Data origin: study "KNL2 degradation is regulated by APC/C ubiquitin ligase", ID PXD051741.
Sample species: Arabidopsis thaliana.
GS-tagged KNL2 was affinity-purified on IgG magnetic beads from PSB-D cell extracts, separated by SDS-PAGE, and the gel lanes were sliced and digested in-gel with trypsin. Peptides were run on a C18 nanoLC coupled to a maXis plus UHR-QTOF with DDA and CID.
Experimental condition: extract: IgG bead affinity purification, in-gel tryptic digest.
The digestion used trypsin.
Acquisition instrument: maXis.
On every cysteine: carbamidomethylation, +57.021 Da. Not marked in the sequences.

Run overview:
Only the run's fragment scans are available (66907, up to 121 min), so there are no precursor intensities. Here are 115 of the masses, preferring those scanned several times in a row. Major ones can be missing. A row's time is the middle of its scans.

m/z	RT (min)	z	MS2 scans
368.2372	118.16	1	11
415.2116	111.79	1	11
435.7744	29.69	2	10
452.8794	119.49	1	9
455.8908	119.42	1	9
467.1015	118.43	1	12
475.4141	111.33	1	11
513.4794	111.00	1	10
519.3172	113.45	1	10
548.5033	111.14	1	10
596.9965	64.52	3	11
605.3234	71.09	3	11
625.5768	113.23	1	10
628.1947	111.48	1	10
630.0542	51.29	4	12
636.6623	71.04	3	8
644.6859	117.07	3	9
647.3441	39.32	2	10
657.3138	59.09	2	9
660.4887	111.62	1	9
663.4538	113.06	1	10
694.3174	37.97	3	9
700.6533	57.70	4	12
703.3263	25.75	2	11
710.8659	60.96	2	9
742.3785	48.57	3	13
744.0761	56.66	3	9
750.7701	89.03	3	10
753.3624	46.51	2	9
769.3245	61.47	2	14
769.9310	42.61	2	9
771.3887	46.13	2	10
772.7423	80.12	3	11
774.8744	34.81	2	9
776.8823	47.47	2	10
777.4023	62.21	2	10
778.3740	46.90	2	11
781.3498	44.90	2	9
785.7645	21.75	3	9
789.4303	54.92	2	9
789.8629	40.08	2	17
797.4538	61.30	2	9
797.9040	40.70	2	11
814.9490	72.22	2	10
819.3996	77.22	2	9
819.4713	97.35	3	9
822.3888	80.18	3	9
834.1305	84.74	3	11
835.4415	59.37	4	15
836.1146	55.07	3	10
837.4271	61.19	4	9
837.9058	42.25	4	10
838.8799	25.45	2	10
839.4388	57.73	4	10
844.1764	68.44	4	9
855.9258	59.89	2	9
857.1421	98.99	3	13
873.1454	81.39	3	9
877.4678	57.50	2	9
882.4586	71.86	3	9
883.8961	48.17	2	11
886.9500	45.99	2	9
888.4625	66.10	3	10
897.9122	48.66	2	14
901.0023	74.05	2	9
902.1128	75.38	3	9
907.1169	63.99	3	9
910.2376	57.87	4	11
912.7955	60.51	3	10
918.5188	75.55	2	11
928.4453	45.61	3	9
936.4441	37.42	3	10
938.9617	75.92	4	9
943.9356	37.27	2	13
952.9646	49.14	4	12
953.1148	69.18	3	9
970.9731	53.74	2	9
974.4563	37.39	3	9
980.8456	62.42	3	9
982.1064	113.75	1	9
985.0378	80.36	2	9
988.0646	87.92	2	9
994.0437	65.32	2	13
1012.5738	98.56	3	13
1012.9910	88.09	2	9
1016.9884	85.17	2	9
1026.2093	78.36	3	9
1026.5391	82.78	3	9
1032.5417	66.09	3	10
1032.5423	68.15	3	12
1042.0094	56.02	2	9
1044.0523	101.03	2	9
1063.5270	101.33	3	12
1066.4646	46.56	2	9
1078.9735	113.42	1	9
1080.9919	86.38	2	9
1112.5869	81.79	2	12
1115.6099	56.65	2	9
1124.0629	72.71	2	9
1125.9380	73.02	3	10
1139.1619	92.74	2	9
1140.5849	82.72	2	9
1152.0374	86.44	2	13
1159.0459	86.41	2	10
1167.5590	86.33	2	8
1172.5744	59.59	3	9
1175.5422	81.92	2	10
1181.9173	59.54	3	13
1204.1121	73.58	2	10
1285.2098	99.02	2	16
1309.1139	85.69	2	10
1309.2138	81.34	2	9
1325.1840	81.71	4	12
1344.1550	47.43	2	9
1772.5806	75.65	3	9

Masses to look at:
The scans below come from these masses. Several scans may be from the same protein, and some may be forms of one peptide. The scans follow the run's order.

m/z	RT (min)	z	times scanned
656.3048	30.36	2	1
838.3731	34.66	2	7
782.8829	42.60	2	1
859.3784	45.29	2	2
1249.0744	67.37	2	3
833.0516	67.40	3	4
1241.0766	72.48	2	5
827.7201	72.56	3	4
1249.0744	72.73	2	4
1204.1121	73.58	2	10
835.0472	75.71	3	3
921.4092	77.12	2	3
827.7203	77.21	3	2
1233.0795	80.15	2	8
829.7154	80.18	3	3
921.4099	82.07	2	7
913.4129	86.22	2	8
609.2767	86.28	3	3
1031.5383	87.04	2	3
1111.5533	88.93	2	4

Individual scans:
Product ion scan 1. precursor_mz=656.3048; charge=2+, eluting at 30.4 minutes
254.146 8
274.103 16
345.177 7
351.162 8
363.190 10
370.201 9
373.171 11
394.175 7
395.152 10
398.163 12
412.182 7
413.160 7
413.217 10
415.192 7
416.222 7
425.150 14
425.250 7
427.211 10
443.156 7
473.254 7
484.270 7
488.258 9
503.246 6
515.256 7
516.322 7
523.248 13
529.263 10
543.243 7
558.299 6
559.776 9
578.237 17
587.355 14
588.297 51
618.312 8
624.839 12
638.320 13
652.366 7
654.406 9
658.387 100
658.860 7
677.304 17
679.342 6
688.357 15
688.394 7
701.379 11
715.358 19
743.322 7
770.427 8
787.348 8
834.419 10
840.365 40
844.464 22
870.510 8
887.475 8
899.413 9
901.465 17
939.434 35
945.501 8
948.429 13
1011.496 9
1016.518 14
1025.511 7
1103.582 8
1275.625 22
Ions assigned: 578.24 is y5, 677.30 is y6, 840.37 is y7, 939.43 is y8, 274.10 is b3, 373.17 is b4, 345.18 is a4
Sequence: SDAVVYVGCGER
Probability correct: 90%
Protein: V-type proton ATPase catalytic subunit A (VHA-A, O23654)

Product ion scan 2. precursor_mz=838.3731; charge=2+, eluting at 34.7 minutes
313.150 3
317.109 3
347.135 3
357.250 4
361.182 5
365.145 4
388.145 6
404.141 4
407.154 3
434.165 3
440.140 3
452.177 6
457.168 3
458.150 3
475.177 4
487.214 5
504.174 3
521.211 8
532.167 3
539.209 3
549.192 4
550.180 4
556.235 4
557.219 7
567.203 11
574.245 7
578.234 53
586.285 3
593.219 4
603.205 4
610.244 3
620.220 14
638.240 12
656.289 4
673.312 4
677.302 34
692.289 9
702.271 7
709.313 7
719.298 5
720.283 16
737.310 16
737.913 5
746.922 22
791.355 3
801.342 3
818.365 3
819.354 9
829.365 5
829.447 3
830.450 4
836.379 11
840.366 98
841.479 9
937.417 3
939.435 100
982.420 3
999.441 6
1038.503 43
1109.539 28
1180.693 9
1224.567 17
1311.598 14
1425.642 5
Compared with scan 1, the neutral mass is about 364.14 Da heavier. Shared peaks include that scan's y5, y6, y7 and y8. Moved by the same mass: scan 1's b3 to 638.24 (b6 here), b4 to 737.31 (b7 here).
Ions assigned: 361.18 is y3, 521.21 is y4, 578.23 is y5, 677.30 is y6, 840.37 is y7, 939.44 is y8, 1038.50 is y9, 1109.54 is y10, 1224.57 is y11, 1311.60 is y12, 1425.64 is y13, 365.15 is b3, 452.18 is b4, 567.20 is b5, 638.24 is b6, 737.31 is b7, 836.38 is b8, 999.44 is b9, 347.14 is b3-H2O, 434.17 is b4-H2O, 549.19 is b5-H2O, 550.18 is b5-NH3, 719.30 is b7-H2O, 720.28 is b7-NH3, 818.37 is b8-H2O, 819.35 is b8-NH3, 982.42 is b9-NH3, 539.21 is a5, 610.24 is a6, 709.31 is a7, 829.37 is prec-H2O²⁺, 317.11 is internal NSD, 388.15 is internal NSDA, 404.14 is internal SNSD
Sequence: YSNSDAVVYVGCGER
Probability correct: 99%
Protein: V-type proton ATPase catalytic subunit A (VHA-A, O23654)

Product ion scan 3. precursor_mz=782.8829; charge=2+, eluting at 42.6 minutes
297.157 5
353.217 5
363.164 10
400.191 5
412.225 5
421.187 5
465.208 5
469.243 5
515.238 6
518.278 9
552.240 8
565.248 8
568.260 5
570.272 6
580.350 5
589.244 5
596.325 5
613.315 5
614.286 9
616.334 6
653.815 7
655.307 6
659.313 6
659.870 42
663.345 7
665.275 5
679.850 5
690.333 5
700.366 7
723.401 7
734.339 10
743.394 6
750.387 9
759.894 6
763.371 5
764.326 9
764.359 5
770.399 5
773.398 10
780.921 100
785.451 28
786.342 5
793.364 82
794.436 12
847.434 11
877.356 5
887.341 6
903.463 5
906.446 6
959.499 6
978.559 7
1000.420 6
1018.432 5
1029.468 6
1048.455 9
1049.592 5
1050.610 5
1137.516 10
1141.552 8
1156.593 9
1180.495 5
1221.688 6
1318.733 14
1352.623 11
Ions assigned: 421.19 is y4, 568.26 is y5, 793.36 is y8, 906.45 is y9, 1137.52 is y11, 1352.62 is y14, 659.31 is b7, 570.27 is b6-H2O
Sequence: VLGGTCAIPGAFGCGK
Probability correct: 85%
Protein: V-type proton ATPase catalytic subunit A (VHA-A, O23654)

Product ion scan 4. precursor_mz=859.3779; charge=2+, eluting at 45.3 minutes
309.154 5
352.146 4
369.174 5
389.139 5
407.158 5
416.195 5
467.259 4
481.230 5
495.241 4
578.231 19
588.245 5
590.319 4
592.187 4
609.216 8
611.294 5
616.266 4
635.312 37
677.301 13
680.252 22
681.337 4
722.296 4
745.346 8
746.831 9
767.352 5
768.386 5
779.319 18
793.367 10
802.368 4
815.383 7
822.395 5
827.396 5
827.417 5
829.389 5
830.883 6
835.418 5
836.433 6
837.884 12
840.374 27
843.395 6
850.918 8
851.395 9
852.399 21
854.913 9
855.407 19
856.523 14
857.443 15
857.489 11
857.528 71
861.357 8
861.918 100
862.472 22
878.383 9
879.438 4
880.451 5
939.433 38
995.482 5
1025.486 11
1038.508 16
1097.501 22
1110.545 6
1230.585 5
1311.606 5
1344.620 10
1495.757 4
Relative to scan 2, this peptide measures about 42.01 Da heavier. The peaks in common include that scan's y5, y6, y7, y8, y9 and y12. Shifted by that mass: that scan's b3 to 407.16, b5 to 609.22, b6 to 680.25, b7 to 779.32, b8 to 878.38.
Ions assigned: 578.23 is y5, 677.30 is y6, 840.37 is y7, 939.43 is y8, 1038.51 is y9, 1311.61 is y12, 407.16 is b3, 609.22 is b5, 680.25 is b6, 779.32 is b7, 878.38 is b8, 389.14 is b3-H2O, 592.19 is b5-NH3, 861.36 is b8-NH3
Sequence: [Acetyl]-YSNSDAVVYVGCGER
Probability correct: 85%
Protein: V-type proton ATPase catalytic subunit A (VHA-A, O23654)

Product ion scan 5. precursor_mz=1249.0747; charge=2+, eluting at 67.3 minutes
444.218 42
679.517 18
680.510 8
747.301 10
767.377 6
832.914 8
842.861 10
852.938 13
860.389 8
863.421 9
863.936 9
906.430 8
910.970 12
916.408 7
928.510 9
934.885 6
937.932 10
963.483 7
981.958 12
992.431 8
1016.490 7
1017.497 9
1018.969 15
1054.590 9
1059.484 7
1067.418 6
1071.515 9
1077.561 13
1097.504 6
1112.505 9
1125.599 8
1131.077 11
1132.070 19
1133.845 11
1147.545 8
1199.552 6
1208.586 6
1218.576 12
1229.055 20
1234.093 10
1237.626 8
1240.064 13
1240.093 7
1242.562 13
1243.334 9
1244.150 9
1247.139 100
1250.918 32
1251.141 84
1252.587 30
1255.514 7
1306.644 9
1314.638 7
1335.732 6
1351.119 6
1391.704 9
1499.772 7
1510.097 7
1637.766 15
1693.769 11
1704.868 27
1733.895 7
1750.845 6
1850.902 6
Ions assigned: 444.22 is y4, 906.43 is y8, 1391.70 is y12, 1637.77 is y14, 1750.85 is y15, 747.30 is b7, 860.39 is b8, 1016.49 is y18-H2O²⁺, 1240.06 is prec-H2O²⁺
Sequence: GNEM[Oxidation]AEVLMDFPQLTM[Oxidation]TLPDGR
Probability correct: 60%
Protein: V-type proton ATPase catalytic subunit A (VHA-A, O23654), if the peptide is right

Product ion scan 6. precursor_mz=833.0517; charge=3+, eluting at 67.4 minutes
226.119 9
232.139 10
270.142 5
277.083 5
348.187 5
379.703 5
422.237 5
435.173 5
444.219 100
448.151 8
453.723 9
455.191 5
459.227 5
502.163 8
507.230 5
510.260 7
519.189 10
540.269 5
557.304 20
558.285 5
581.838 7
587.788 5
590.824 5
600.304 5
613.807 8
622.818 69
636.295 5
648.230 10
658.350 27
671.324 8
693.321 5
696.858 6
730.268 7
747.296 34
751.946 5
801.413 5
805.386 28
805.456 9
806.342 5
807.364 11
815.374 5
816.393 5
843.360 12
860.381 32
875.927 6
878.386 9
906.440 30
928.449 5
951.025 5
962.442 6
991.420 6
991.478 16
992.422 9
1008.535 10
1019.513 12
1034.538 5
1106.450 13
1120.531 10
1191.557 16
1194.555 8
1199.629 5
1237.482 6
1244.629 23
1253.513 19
Ions assigned: 232.14 is y2, 444.22 is y4, 557.30 is y5, 658.35 is y6, 805.39 is y7, 906.44 is y8, 453.72 is y8²⁺, 1019.51 is y9, 510.26 is y9²⁺, 1244.63 is y11, 622.82 is y11²⁺, 875.93 is y15²⁺, 448.15 is b4, 519.19 is b5, 648.23 is b6, 747.30 is b7, 860.38 is b8, 991.42 is b9, 1106.45 is b10, 1253.51 is b11, 613.81 is y11-H2O²⁺, 455.19 is b5-CH4SO, 502.16 is b5-NH3, 730.27 is b7-NH3, 843.36 is b8-NH3, 226.12 is internal PQ, 277.08 is internal EM[Oxidation], 459.23 is internal VLMD, 507.23 is internal LMDF
Sequence: GNEM[Oxidation]AEVLMDFPQLTM[Oxidation]TLPDGR
Probability correct: 99%
Protein: V-type proton ATPase catalytic subunit A (VHA-A, O23654)

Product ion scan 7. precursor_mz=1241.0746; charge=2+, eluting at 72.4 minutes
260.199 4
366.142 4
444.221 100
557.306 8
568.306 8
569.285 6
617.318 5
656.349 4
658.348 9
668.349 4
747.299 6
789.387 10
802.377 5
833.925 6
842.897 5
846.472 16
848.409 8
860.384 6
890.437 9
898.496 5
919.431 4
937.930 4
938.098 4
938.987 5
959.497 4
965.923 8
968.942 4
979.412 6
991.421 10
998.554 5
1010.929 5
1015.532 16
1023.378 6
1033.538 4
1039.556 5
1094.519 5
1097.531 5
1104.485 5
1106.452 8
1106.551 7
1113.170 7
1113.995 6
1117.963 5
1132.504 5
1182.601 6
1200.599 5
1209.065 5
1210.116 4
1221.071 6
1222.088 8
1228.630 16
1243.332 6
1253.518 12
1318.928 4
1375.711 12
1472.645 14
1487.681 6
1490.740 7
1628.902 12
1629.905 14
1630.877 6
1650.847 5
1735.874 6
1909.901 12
Compared with scan 6, the neutral mass is about 16.00 Da lighter. Recurring here: scan 6's b7, b8, b9, b10, b11, y4, y5 and y6. Moved by the same mass: scan 6's y7 to 789.39, y8 to 890.44, y11 to 1228.63.
Ions assigned: 444.22 is y4, 557.31 is y5, 658.35 is y6, 789.39 is y7, 890.44 is y8, 1228.63 is y11, 1375.71 is y12, 1490.74 is y13, 747.30 is b7, 860.38 is b8, 991.42 is b9, 1106.45 is b10, 1253.52 is b11, 802.38 is y14-H2O²⁺
Sequence: GNEM[Oxidation]AEVLMDFPQLTMTLPDGR
Probability correct: 90%
Protein: V-type proton ATPase catalytic subunit A (VHA-A, O23654)

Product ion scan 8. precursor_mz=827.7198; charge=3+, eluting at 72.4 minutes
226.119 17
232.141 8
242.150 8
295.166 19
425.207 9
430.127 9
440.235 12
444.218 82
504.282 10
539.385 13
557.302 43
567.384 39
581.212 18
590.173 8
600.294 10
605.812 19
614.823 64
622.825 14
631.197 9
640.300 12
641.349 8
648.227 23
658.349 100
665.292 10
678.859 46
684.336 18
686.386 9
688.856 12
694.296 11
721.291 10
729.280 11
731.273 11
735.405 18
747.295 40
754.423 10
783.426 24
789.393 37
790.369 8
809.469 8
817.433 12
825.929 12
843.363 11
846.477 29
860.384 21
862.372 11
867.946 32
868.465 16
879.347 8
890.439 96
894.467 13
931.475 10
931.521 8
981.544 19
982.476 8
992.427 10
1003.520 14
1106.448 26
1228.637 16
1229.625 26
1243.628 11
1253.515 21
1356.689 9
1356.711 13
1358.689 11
The same neutral mass as scan 7, in a different charge state and at about the same time. The peaks in common include that scan's b10, b11, y4, y5, y6, y7, y8 and y11.
Ions assigned: 232.14 is y2, 444.22 is y4, 557.30 is y5, 658.35 is y6, 789.39 is y7, 890.44 is y8, 1003.52 is y9, 1228.64 is y11, 614.82 is y11²⁺, 648.23 is b6, 747.30 is b7, 860.38 is b8, 1106.45 is b10, 1253.52 is b11, 605.81 is y11-H2O²⁺, 1358.69 is y12-NH3, 631.20 is b6-NH3, 729.28 is b7-H2O, 843.36 is b8-NH3, 226.12 is internal PQ, 242.15 is internal QL
Sequence: GNEM[Oxidation]AEVLMDFPQLTMTLPDGR
Probability correct: 99%
Protein: V-type proton ATPase catalytic subunit A (VHA-A, O23654)

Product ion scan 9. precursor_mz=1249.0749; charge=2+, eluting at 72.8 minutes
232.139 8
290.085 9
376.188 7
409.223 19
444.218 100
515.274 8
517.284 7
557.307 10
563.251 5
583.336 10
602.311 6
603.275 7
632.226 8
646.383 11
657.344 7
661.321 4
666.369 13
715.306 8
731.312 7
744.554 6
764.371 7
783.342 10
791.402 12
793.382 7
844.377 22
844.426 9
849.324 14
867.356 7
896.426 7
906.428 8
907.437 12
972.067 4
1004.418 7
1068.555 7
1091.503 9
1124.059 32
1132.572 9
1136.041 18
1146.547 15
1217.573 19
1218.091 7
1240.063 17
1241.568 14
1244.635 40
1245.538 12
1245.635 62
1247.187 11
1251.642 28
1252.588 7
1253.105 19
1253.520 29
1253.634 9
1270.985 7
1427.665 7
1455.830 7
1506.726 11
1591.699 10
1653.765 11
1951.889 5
The same neutral mass as scan 6, at another charge, but 5 min later. A modification may sit on another residue here, which would move the fragments between the two sites. Recurring here: scan 6's b11, y2, y4, y5, y8 and y11.
Ions assigned: 232.14 is y2, 444.22 is y4, 557.31 is y5, 906.43 is y8, 1244.64 is y11, 1506.73 is y13, 1653.77 is y14, 632.23 is b6, 731.31 is b7, 844.38 is b8, 1253.52 is b11, 1591.70 is b14, 1240.06 is prec-H2O²⁺
Sequence: GNEMAEVLM[Oxidation]DFPQLTM[Oxidation]TLPDGR
Probability correct: 90%
Protein: V-type proton ATPase catalytic subunit A (VHA-A, O23654)

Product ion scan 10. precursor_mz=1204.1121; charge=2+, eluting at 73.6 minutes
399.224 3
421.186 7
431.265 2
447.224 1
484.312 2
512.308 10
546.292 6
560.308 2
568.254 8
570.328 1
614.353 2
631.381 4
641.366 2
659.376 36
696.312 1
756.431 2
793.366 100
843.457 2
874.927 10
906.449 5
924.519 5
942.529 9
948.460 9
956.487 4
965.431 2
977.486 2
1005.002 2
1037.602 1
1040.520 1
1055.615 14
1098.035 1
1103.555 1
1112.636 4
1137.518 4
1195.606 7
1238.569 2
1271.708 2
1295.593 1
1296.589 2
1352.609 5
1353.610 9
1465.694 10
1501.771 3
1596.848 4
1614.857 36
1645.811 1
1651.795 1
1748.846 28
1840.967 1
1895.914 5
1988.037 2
Relative to scan 3, this peptide measures about 842.46 Da heavier. Shared peaks include that scan's y4, y5, y8, y9, y11 and y14. Moved by the same mass: scan 3's b7 to 1501.77 (b15 here).
Ions assigned: 421.19 is y4, 568.25 is y5, 696.31 is y7, 793.37 is y8, 906.45 is y9, 977.49 is y10, 1137.52 is y11, 1238.57 is y12, 1295.59 is y13, 1352.61 is y14, 1465.69 is y15, 1651.80 is y17, 1748.85 is y18, 874.93 is y18²⁺, 1895.91 is y19, 948.46 is y19²⁺, 1005.00 is y20²⁺, 1040.52 is y21²⁺, 1098.04 is y22²⁺, 399.22 is b4, 512.31 is b5, 659.38 is b6, 756.43 is b7, 843.46 is b8, 942.53 is b9, 1055.62 is b10, 1112.64 is b11, 1501.77 is b15, 1614.86 is b16, 641.37 is b6-H2O, 924.52 is b9-H2O, 1037.60 is b10-H2O, 1596.85 is b16-H2O, 484.31 is a5, 631.38 is a6, 1195.61 is prec-NH3²⁺, 447.22 is internal DALF
Sequence: VLDALFPSVLGGTCAIPGAFGCGK
Probability correct: 99%
Protein: V-type proton ATPase catalytic subunit A (VHA-A, O23654)

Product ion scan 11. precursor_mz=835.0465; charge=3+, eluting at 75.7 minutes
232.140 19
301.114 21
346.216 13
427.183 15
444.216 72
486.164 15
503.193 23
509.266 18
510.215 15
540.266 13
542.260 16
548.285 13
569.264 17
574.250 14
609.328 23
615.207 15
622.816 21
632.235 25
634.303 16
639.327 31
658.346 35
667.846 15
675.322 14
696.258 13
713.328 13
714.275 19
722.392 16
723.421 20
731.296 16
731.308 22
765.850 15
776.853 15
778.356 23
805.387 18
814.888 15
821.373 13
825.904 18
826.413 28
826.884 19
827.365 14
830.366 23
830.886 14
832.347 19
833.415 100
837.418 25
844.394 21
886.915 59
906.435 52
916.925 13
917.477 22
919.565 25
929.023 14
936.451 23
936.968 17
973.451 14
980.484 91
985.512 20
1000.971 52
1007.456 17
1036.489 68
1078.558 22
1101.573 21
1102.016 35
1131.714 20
Compared with scan 9, this peptide measures about 5.98 Da heavier. Shared peaks include scan 9's b6, b7, b8, y2, y4 and y8.
Ions assigned: 232.14 is y2, 444.22 is y4, 658.35 is y6, 805.39 is y7, 906.44 is y8, 622.82 is y11²⁺, 830.37 is y14²⁺, 886.92 is y15²⁺, 936.45 is y16²⁺, 1000.97 is y17²⁺, 1036.49 is y18²⁺, 1102.02 is y19²⁺, 301.11 is b3, 503.19 is b5, 632.24 is b6, 731.31 is b7, 844.39 is b8, 821.37 is y14-H2O²⁺, 486.16 is b5-NH3, 615.21 is b6-NH3, 714.28 is b7-NH3, 827.37 is b8-NH3
Sequence: GNEMAEVLMDFPQLTM[Oxidation]TLPDGR and a sodium ion in place of a proton (+21.982 Da), position not fixed by the fragments
Probability correct: 90%
Protein: V-type proton ATPase catalytic subunit A (VHA-A, O23654)

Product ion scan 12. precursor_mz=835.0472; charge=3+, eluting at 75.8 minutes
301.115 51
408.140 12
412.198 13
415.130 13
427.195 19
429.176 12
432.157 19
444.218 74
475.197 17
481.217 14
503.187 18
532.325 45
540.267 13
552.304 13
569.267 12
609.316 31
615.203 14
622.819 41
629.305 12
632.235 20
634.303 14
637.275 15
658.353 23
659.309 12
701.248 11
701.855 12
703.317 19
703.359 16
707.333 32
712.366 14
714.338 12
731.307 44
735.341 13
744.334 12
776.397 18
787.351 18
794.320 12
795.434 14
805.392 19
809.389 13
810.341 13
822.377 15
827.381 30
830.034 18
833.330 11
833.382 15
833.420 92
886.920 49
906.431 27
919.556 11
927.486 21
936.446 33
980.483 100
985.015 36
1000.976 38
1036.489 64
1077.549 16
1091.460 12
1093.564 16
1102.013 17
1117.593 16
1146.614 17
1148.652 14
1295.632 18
Ions assigned: 444.22 is y4, 658.35 is y6, 805.39 is y7, 906.43 is y8, 622.82 is y11²⁺, 886.92 is y15²⁺, 936.45 is y16²⁺, 1000.98 is y17²⁺, 1036.49 is y18²⁺, 1102.01 is y19²⁺, 301.12 is b3, 432.16 is b4, 503.19 is b5, 632.24 is b6, 731.31 is b7, 427.20 is y4-NH3, 415.13 is b4-NH3, 615.20 is b6-NH3, 475.20 is a5
Sequence: GNEMAEVLMDFPQLTM[Oxidation]TLPDGR with a sodium ion in place of a proton (+21.982 Da) (unlocalised)
Probability correct: 40%
Protein: V-type proton ATPase catalytic subunit A (VHA-A, O23654), if the peptide is right

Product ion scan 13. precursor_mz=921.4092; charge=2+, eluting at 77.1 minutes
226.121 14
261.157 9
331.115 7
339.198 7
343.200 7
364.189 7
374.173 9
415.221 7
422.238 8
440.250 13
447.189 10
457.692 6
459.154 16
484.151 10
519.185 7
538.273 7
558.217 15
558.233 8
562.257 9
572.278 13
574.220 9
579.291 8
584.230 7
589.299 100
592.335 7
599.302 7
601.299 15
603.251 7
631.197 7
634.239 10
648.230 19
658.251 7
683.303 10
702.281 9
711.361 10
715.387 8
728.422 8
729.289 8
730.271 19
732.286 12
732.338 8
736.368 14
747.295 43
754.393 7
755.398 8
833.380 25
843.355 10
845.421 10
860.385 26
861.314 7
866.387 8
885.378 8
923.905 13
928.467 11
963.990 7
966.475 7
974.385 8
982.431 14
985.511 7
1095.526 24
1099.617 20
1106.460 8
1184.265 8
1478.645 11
Compared with scan 7, the neutral mass is about 639.33 Da lighter. Shared peaks include that scan's b7, b8 and b10. Moved by the same mass: scan 7's y11 to 589.30 (y5 here), y12 to 736.37 (y6 here).
Ions assigned: 364.19 is y3, 589.30 is y5, 736.37 is y6, 982.43 is y8, 1095.53 is y9, 519.19 is b5, 648.23 is b6, 747.30 is b7, 860.39 is b8, 1106.46 is b10, 1478.65 is b13, 572.28 is y5-NH3, 833.38 is y7-H2O, 584.23 is b6-CH4SO, 631.20 is b6-NH3, 683.30 is b7-CH4SO, 729.29 is b7-H2O, 730.27 is b7-NH3, 843.36 is b8-NH3, 974.39 is b9-NH3, 440.25 is internal PQLT, 447.19 is internal M[Oxidation]AEV
Sequence: GNEM[Oxidation]AEVLMDFPQLTM
Probability correct: 90%
Protein: V-type proton ATPase catalytic subunit A (VHA-A, O23654)

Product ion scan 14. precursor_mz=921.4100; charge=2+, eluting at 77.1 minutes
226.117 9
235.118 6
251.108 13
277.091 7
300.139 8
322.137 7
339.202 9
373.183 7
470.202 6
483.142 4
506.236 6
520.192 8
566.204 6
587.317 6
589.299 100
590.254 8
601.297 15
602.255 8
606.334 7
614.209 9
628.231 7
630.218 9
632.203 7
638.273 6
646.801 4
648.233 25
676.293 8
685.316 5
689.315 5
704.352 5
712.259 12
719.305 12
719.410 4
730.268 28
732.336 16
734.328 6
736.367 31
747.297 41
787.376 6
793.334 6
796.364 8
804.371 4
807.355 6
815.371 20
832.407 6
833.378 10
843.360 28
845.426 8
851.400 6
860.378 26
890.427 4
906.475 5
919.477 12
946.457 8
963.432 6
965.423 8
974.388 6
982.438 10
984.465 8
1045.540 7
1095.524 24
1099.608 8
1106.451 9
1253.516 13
Same precursor as scan 13 and at about the same time. The peaks in common include that scan's b6, b7, b8, b10, y5, y6, y8 and y9.
Ions assigned: 251.11 is y2, 589.30 is y5, 736.37 is y6, 851.40 is y7, 982.44 is y8, 1095.52 is y9, 648.23 is b6, 747.30 is b7, 860.38 is b8, 1106.45 is b10, 1253.52 is b11, 833.38 is y7-H2O, 965.42 is y8-NH3, 630.22 is b6-H2O, 730.27 is b7-NH3, 843.36 is b8-NH3, 974.39 is b9-NH3, 719.31 is a7, 226.12 is internal PQ, 339.20 is internal PQL
Sequence: GNEM[Oxidation]AEVLMDFPQLTM
Probability correct: 90%
Protein: V-type proton ATPase catalytic subunit A (VHA-A, O23654)

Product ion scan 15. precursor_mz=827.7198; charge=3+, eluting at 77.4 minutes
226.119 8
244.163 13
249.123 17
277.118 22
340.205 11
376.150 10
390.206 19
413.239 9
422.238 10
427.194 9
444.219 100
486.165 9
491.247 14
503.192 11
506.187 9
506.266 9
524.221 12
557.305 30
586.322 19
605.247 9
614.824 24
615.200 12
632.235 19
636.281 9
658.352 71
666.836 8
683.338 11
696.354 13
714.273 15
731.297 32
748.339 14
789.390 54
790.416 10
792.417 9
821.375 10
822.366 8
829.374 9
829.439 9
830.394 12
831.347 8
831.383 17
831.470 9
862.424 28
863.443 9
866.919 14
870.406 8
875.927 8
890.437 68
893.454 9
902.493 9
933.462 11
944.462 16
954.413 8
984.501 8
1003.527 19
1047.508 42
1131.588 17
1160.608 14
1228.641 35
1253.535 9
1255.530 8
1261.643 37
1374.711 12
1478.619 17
The same precursor as scan 8, but 5 min later. A modification may sit on another residue here, which would move the fragments between the two sites. Shared peaks include scan 8's y4, y5, y6, y7, y8, y9, y11 and y11²⁺.
Ions assigned: 444.22 is y4, 557.31 is y5, 658.35 is y6, 789.39 is y7, 890.44 is y8, 1003.53 is y9, 1131.59 is y10, 1228.64 is y11, 614.82 is y11²⁺, 875.93 is y15²⁺, 503.19 is b5, 632.24 is b6, 731.30 is b7, 1253.54 is b11, 1478.62 is b13, 427.19 is y4-NH3, 866.92 is y15-H2O²⁺, 486.17 is b5-NH3, 615.20 is b6-NH3, 714.27 is b7-NH3, 226.12 is internal PQ, 413.24 is internal AEVL
Sequence: GNEMAEVLM[Oxidation]DFPQLTMTLPDGR
Probability correct: 99%
Protein: V-type proton ATPase catalytic subunit A (VHA-A, O23654)

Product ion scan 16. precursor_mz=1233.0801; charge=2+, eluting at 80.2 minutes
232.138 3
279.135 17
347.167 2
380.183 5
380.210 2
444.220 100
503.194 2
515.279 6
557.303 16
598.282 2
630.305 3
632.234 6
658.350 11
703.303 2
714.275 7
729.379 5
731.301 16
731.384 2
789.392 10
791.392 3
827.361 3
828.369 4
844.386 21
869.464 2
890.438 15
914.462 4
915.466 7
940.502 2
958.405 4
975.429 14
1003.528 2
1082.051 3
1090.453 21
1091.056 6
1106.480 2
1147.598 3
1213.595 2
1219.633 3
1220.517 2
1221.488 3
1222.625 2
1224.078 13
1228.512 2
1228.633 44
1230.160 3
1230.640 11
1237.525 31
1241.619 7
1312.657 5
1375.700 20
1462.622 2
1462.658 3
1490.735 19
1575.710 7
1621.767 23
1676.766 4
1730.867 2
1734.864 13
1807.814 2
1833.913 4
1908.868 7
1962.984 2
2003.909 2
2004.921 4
Against scan 7, the neutral mass is about 15.99 Da lighter. The peaks in common include that scan's y4, y5, y6, y7, y8, y11, y12 and y13. Shifted by that mass: that scan's b7 to 731.30, b8 to 844.39, b9 to 975.43, b10 to 1090.45, b11 to 1237.53.
Ions assigned: 232.14 is y2, 347.17 is y3, 444.22 is y4, 557.30 is y5, 658.35 is y6, 789.39 is y7, 890.44 is y8, 1003.53 is y9, 1228.63 is y11, 1375.70 is y12, 1490.74 is y13, 1621.77 is y14, 1734.86 is y15, 1833.91 is y16, 1962.98 is y17, 503.19 is b5, 632.23 is b6, 731.30 is b7, 844.39 is b8, 975.43 is b9, 1090.45 is b10, 1237.53 is b11, 1462.62 is b13, 1575.71 is b14, 1676.77 is b15, 1807.81 is b16, 1908.87 is b17, 714.28 is b7-NH3, 827.36 is b8-NH3, 958.41 is b9-NH3, 2003.91 is b18-H2O, 2004.92 is b18-NH3, 703.30 is a7, 1224.08 is prec-H2O²⁺
Sequence: GNEMAEVLMDFPQLTMTLPDGR
Probability correct: 99%
Protein: V-type proton ATPase catalytic subunit A (VHA-A, O23654)

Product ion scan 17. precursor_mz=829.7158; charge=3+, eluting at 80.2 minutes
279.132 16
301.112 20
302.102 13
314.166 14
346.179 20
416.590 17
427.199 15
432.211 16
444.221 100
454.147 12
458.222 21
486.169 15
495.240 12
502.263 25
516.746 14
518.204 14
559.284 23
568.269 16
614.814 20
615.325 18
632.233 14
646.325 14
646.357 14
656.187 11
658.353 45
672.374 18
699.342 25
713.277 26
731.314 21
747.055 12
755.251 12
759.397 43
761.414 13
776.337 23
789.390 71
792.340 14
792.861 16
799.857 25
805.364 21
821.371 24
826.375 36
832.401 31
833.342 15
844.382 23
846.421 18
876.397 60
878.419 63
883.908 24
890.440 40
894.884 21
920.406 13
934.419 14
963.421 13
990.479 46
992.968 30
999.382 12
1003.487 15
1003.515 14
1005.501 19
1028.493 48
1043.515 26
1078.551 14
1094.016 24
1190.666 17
Relative to scan 11, the neutral mass is about 15.99 Da lighter. Recurring here: scan 11's b3, b6, b7, b8, y4 and y6. Moved by the same mass, divided by the ion's charge: that scan's y7 to 789.39, y8 to 890.44, y11²⁺ to 614.81, y17²⁺ to 992.97, y18²⁺ to 1028.49.
Ions assigned: 444.22 is y4, 658.35 is y6, 789.39 is y7, 890.44 is y8, 1003.52 is y9, 502.26 is y9²⁺, 614.81 is y11²⁺, 992.97 is y17²⁺, 1028.49 is y18²⁺, 1094.02 is y19²⁺, 301.11 is b3, 632.23 is b6, 731.31 is b7, 844.38 is b8, 427.20 is y4-NH3, 486.17 is b5-NH3, 826.38 is b8-H2O, 346.18 is internal LTM
Sequence: GNEMAEVLMDFPQLTMTLPDGR + a sodium ion in place of a proton (+21.982 Da) (site open)
Probability correct: 90%
Protein: V-type proton ATPase catalytic subunit A (VHA-A, O23654)

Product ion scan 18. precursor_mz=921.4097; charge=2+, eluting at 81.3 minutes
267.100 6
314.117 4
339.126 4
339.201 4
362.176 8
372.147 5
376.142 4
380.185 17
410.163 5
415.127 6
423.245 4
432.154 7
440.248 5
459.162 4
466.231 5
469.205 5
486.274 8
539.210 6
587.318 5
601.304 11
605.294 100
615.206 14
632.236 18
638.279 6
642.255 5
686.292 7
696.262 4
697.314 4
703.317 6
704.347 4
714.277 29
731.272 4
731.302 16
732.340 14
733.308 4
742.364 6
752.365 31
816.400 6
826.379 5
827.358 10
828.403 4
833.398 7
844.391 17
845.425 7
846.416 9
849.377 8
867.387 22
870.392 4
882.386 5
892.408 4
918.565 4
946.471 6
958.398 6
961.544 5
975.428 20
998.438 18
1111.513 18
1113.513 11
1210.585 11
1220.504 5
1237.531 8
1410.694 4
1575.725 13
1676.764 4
Against scan 9, the neutral mass is about 655.33 Da lighter. The peaks in common include that scan's b6, b7 and b8. Shifted by that mass: that scan's y14 to 998.44 (y8 here).
Ions assigned: 267.10 is y2, 380.19 is y3, 605.29 is y5, 752.37 is y6, 867.39 is y7, 998.44 is y8, 1111.51 is y9, 1210.59 is y10, 432.15 is b4, 632.24 is b6, 731.30 is b7, 844.39 is b8, 975.43 is b9, 1237.53 is b11, 1575.73 is b14, 1676.76 is b15, 362.18 is y3-H2O, 849.38 is y7-H2O, 415.13 is b4-NH3, 615.21 is b6-NH3, 714.28 is b7-NH3, 826.38 is b8-H2O, 827.36 is b8-NH3, 958.40 is b9-NH3, 1220.50 is b11-NH3, 339.20 is internal PQL, 440.25 is internal PQLT, 486.27 is internal FPQL
Sequence: GNEMAEVLMDFPQLTM[Oxidation]
Probability correct: 98%
Protein: V-type proton ATPase catalytic subunit A (VHA-A, O23654)

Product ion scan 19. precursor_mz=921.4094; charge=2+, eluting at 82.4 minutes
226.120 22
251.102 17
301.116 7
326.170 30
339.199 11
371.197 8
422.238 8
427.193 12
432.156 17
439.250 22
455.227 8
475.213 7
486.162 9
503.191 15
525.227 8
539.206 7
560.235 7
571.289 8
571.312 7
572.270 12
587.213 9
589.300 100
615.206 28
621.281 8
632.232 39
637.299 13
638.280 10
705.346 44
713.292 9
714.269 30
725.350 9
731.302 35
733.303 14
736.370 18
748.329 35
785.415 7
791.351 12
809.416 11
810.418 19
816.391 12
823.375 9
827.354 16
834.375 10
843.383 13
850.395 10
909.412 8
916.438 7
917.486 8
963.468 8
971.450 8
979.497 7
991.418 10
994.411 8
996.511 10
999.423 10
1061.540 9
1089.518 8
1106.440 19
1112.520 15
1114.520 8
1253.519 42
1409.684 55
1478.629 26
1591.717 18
Same precursor as scan 13, but 5 min later. A modification may sit on another residue here, which would move the fragments between the two sites. The peaks in common include that scan's b10, b13, y5 and y6.
Ions assigned: 251.10 is y2, 589.30 is y5, 736.37 is y6, 301.12 is b3, 432.16 is b4, 503.19 is b5, 632.23 is b6, 731.30 is b7, 991.42 is b9, 1106.44 is b10, 1253.52 is b11, 1478.63 is b13, 1591.72 is b14, 571.29 is y5-H2O, 572.27 is y5-NH3, 834.38 is y7-NH3, 486.16 is b5-NH3, 615.21 is b6-NH3, 713.29 is b7-H2O, 714.27 is b7-NH3, 827.35 is b8-NH3, 226.12 is internal PQ
Sequence: GNEMAEVLM[Oxidation]DFPQLTM
Probability correct: 99%
Protein: V-type proton ATPase catalytic subunit A (VHA-A, O23654)

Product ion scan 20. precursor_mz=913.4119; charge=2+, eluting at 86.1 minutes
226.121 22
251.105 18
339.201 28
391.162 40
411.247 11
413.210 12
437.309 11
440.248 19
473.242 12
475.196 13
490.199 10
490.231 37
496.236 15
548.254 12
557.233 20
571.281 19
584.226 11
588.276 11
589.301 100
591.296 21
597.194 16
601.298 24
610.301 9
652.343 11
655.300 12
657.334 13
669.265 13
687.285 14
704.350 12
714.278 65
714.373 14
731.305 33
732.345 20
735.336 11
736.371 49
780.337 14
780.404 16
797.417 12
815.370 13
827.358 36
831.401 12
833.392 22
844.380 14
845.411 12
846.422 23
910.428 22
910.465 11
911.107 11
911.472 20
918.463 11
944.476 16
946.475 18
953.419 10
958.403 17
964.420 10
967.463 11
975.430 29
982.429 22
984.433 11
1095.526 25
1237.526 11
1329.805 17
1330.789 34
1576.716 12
Compared with scan 13, this peptide measures about 15.99 Da lighter. The peaks in common include scan 13's y5, y6, y8 and y9. Shifted by that mass: scan 13's b7 to 731.31, b8 to 844.38.
Ions assigned: 251.11 is y2, 589.30 is y5, 736.37 is y6, 982.43 is y8, 1095.53 is y9, 731.31 is b7, 844.38 is b8, 975.43 is b9, 1237.53 is b11, 833.39 is y7-H2O, 964.42 is y8-H2O, 714.28 is b7-NH3, 827.36 is b8-NH3, 958.40 is b9-NH3, 339.20 is internal PQL, 440.25 is internal PQLT, 473.24 is internal EVLM
Sequence: GNEMAEVLMDFPQLTM
Probability correct: 80%
Protein: V-type proton ATPase catalytic subunit A (VHA-A, O23654), if the peptide is right

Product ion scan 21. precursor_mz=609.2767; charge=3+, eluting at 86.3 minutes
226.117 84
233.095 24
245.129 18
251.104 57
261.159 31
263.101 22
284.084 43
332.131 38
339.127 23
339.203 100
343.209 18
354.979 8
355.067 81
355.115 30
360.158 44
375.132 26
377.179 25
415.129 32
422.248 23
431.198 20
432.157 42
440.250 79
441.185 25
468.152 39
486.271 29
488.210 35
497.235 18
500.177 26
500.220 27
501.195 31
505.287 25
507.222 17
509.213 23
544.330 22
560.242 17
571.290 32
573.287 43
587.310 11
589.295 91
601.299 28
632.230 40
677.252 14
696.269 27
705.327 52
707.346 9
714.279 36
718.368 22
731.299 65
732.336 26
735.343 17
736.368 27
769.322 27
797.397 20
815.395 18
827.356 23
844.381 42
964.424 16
Against scan 13, the neutral mass is about 16.00 Da lighter. The peaks in common include scan 13's y5 and y6. Shifted by that mass: scan 13's b6 to 632.23, b7 to 731.30, b8 to 844.38.
Ions assigned: 251.10 is y2, 589.30 is y5, 736.37 is y6, 432.16 is b4, 632.23 is b6, 731.30 is b7, 844.38 is b8, 233.10 is y2-H2O, 571.29 is y5-H2O, 964.42 is y8-H2O, 284.08 is b3-NH3, 415.13 is b4-NH3, 714.28 is b7-NH3, 827.36 is b8-NH3, 339.20 is internal PQL, 360.16 is internal LMD, 375.13 is internal NEM, 440.25 is internal PQLT, 486.27 is internal FPQL, 488.21 is internal DFPQ, 507.22 is internal LMDF
Sequence: GNEMAEVLMDFPQLTM
Probability correct: 90%
Protein: V-type proton ATPase catalytic subunit A (VHA-A, O23654)

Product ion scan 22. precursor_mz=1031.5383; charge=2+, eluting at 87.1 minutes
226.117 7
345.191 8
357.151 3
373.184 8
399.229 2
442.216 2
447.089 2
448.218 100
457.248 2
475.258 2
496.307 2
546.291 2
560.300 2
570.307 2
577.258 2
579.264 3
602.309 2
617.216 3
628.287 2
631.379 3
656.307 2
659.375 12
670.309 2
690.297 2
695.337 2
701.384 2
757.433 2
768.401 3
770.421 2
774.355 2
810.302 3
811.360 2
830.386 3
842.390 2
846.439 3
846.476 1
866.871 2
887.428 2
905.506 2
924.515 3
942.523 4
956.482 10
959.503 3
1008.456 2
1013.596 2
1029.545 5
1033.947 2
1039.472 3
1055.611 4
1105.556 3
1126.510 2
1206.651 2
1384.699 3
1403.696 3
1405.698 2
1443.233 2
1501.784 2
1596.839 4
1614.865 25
Relative to scan 10, this peptide measures about 345.15 Da lighter. Shared peaks include that scan's b4, b6, b9, b10, b15 and b16. Moved by the same mass: that scan's y8 to 448.22 (y5 here), y18 to 1403.70 (y15 here).
Ions assigned: 448.22 is y5, 1403.70 is y15, 399.23 is b4, 659.38 is b6, 942.52 is b9, 1055.61 is b10, 1501.78 is b15, 1614.87 is b16, 924.52 is b9-H2O, 1596.84 is b16-H2O, 631.38 is a6, 226.12 is internal PGA, 373.18 is internal PGAF
Sequence: VLDALFPSVLGGTCAIPGAFG
Probability correct: 90%
Protein: V-type proton ATPase catalytic subunit A (VHA-A, O23654)

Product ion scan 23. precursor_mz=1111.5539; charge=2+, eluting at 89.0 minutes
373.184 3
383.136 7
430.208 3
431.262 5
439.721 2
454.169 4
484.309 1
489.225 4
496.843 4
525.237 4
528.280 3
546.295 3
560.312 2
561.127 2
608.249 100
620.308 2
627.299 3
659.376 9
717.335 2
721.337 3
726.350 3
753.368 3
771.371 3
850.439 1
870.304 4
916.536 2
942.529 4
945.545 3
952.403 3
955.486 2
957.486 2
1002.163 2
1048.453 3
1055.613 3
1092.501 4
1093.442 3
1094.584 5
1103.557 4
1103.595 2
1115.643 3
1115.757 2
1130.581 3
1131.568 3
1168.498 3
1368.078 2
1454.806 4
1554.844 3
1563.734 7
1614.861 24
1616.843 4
Against scan 22, this peptide measures about 160.03 Da heavier. Recurring here: scan 22's b6, b9, b10 and b16. Shifted by that mass: that scan's y5 to 608.25 (y6 here), y15 to 1563.73 (y16 here).
Ions assigned: 383.14 is y3, 454.17 is y4, 608.25 is y6, 721.34 is y7, 952.40 is y9, 1563.73 is y16, 659.38 is b6, 942.53 is b9, 1055.61 is b10, 1614.86 is b16, 373.18 is internal PGAF, 430.21 is internal PGAFG
Sequence: VLDALFPSVLGGTCAIPGAFGC
Probability correct: 90%
Protein: V-type proton ATPase catalytic subunit A (VHA-A, O23654)

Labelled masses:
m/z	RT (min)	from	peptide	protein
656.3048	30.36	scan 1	SDAVVYVGCGER	VHA-A
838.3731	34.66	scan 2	YSNSDAVVYVGCGER	VHA-A
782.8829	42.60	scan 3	VLGGTCAIPGAFGCGK	VHA-A
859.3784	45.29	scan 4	[Acetyl]-YSNSDAVVYVGCGER	VHA-A
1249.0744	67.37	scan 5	GNEM[Oxidation]AEVLMDFPQLTM[Oxidation]TLPDGR (uncertain)	VHA-A, if the peptide is right
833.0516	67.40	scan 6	GNEM[Oxidation]AEVLMDFPQLTM[Oxidation]TLPDGR	VHA-A
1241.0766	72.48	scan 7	GNEM[Oxidation]AEVLMDFPQLTMTLPDGR	VHA-A
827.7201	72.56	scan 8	GNEM[Oxidation]AEVLMDFPQLTMTLPDGR	VHA-A
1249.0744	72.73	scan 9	GNEMAEVLM[Oxidation]DFPQLTM[Oxidation]TLPDGR	VHA-A
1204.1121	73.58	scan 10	VLDALFPSVLGGTCAIPGAFGCGK	VHA-A
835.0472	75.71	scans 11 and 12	GNEMAEVLMDFPQLTM[Oxidation]TLPDGR, carrying a sodium ion in place of a proton (+21.982 Da) at an undetermined site	VHA-A
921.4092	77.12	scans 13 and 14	GNEM[Oxidation]AEVLMDFPQLTM	VHA-A
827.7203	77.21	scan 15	GNEMAEVLM[Oxidation]DFPQLTMTLPDGR	VHA-A
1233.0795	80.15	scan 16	GNEMAEVLMDFPQLTMTLPDGR	VHA-A
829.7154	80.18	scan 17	GNEMAEVLMDFPQLTMTLPDGR with a sodium ion in place of a proton (+21.982 Da); the site is not settled	VHA-A
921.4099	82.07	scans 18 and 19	GNEMAEVLM[Oxidation]DFPQLTM	VHA-A
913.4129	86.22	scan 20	GNEMAEVLMDFPQLTM (uncertain)	VHA-A, if the peptide is right
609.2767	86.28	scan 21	GNEMAEVLMDFPQLTM	VHA-A
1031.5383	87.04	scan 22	VLDALFPSVLGGTCAIPGAFG	VHA-A
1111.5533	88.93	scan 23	VLDALFPSVLGGTCAIPGAFGC	VHA-A

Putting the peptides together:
- Scans 1, 2, 3, 4, 6, 7, 8, 9, 10, 11, 13, 14, 15, 16, 17, 18, 19, 21, 22 and 23: 8 peptides of V-type proton ATPase catalytic subunit A (VHA-A, O23654). These scans cover residues 235-258 and 268-304 of its 623 residues. Scans 5, 12 and 20 may belong here too.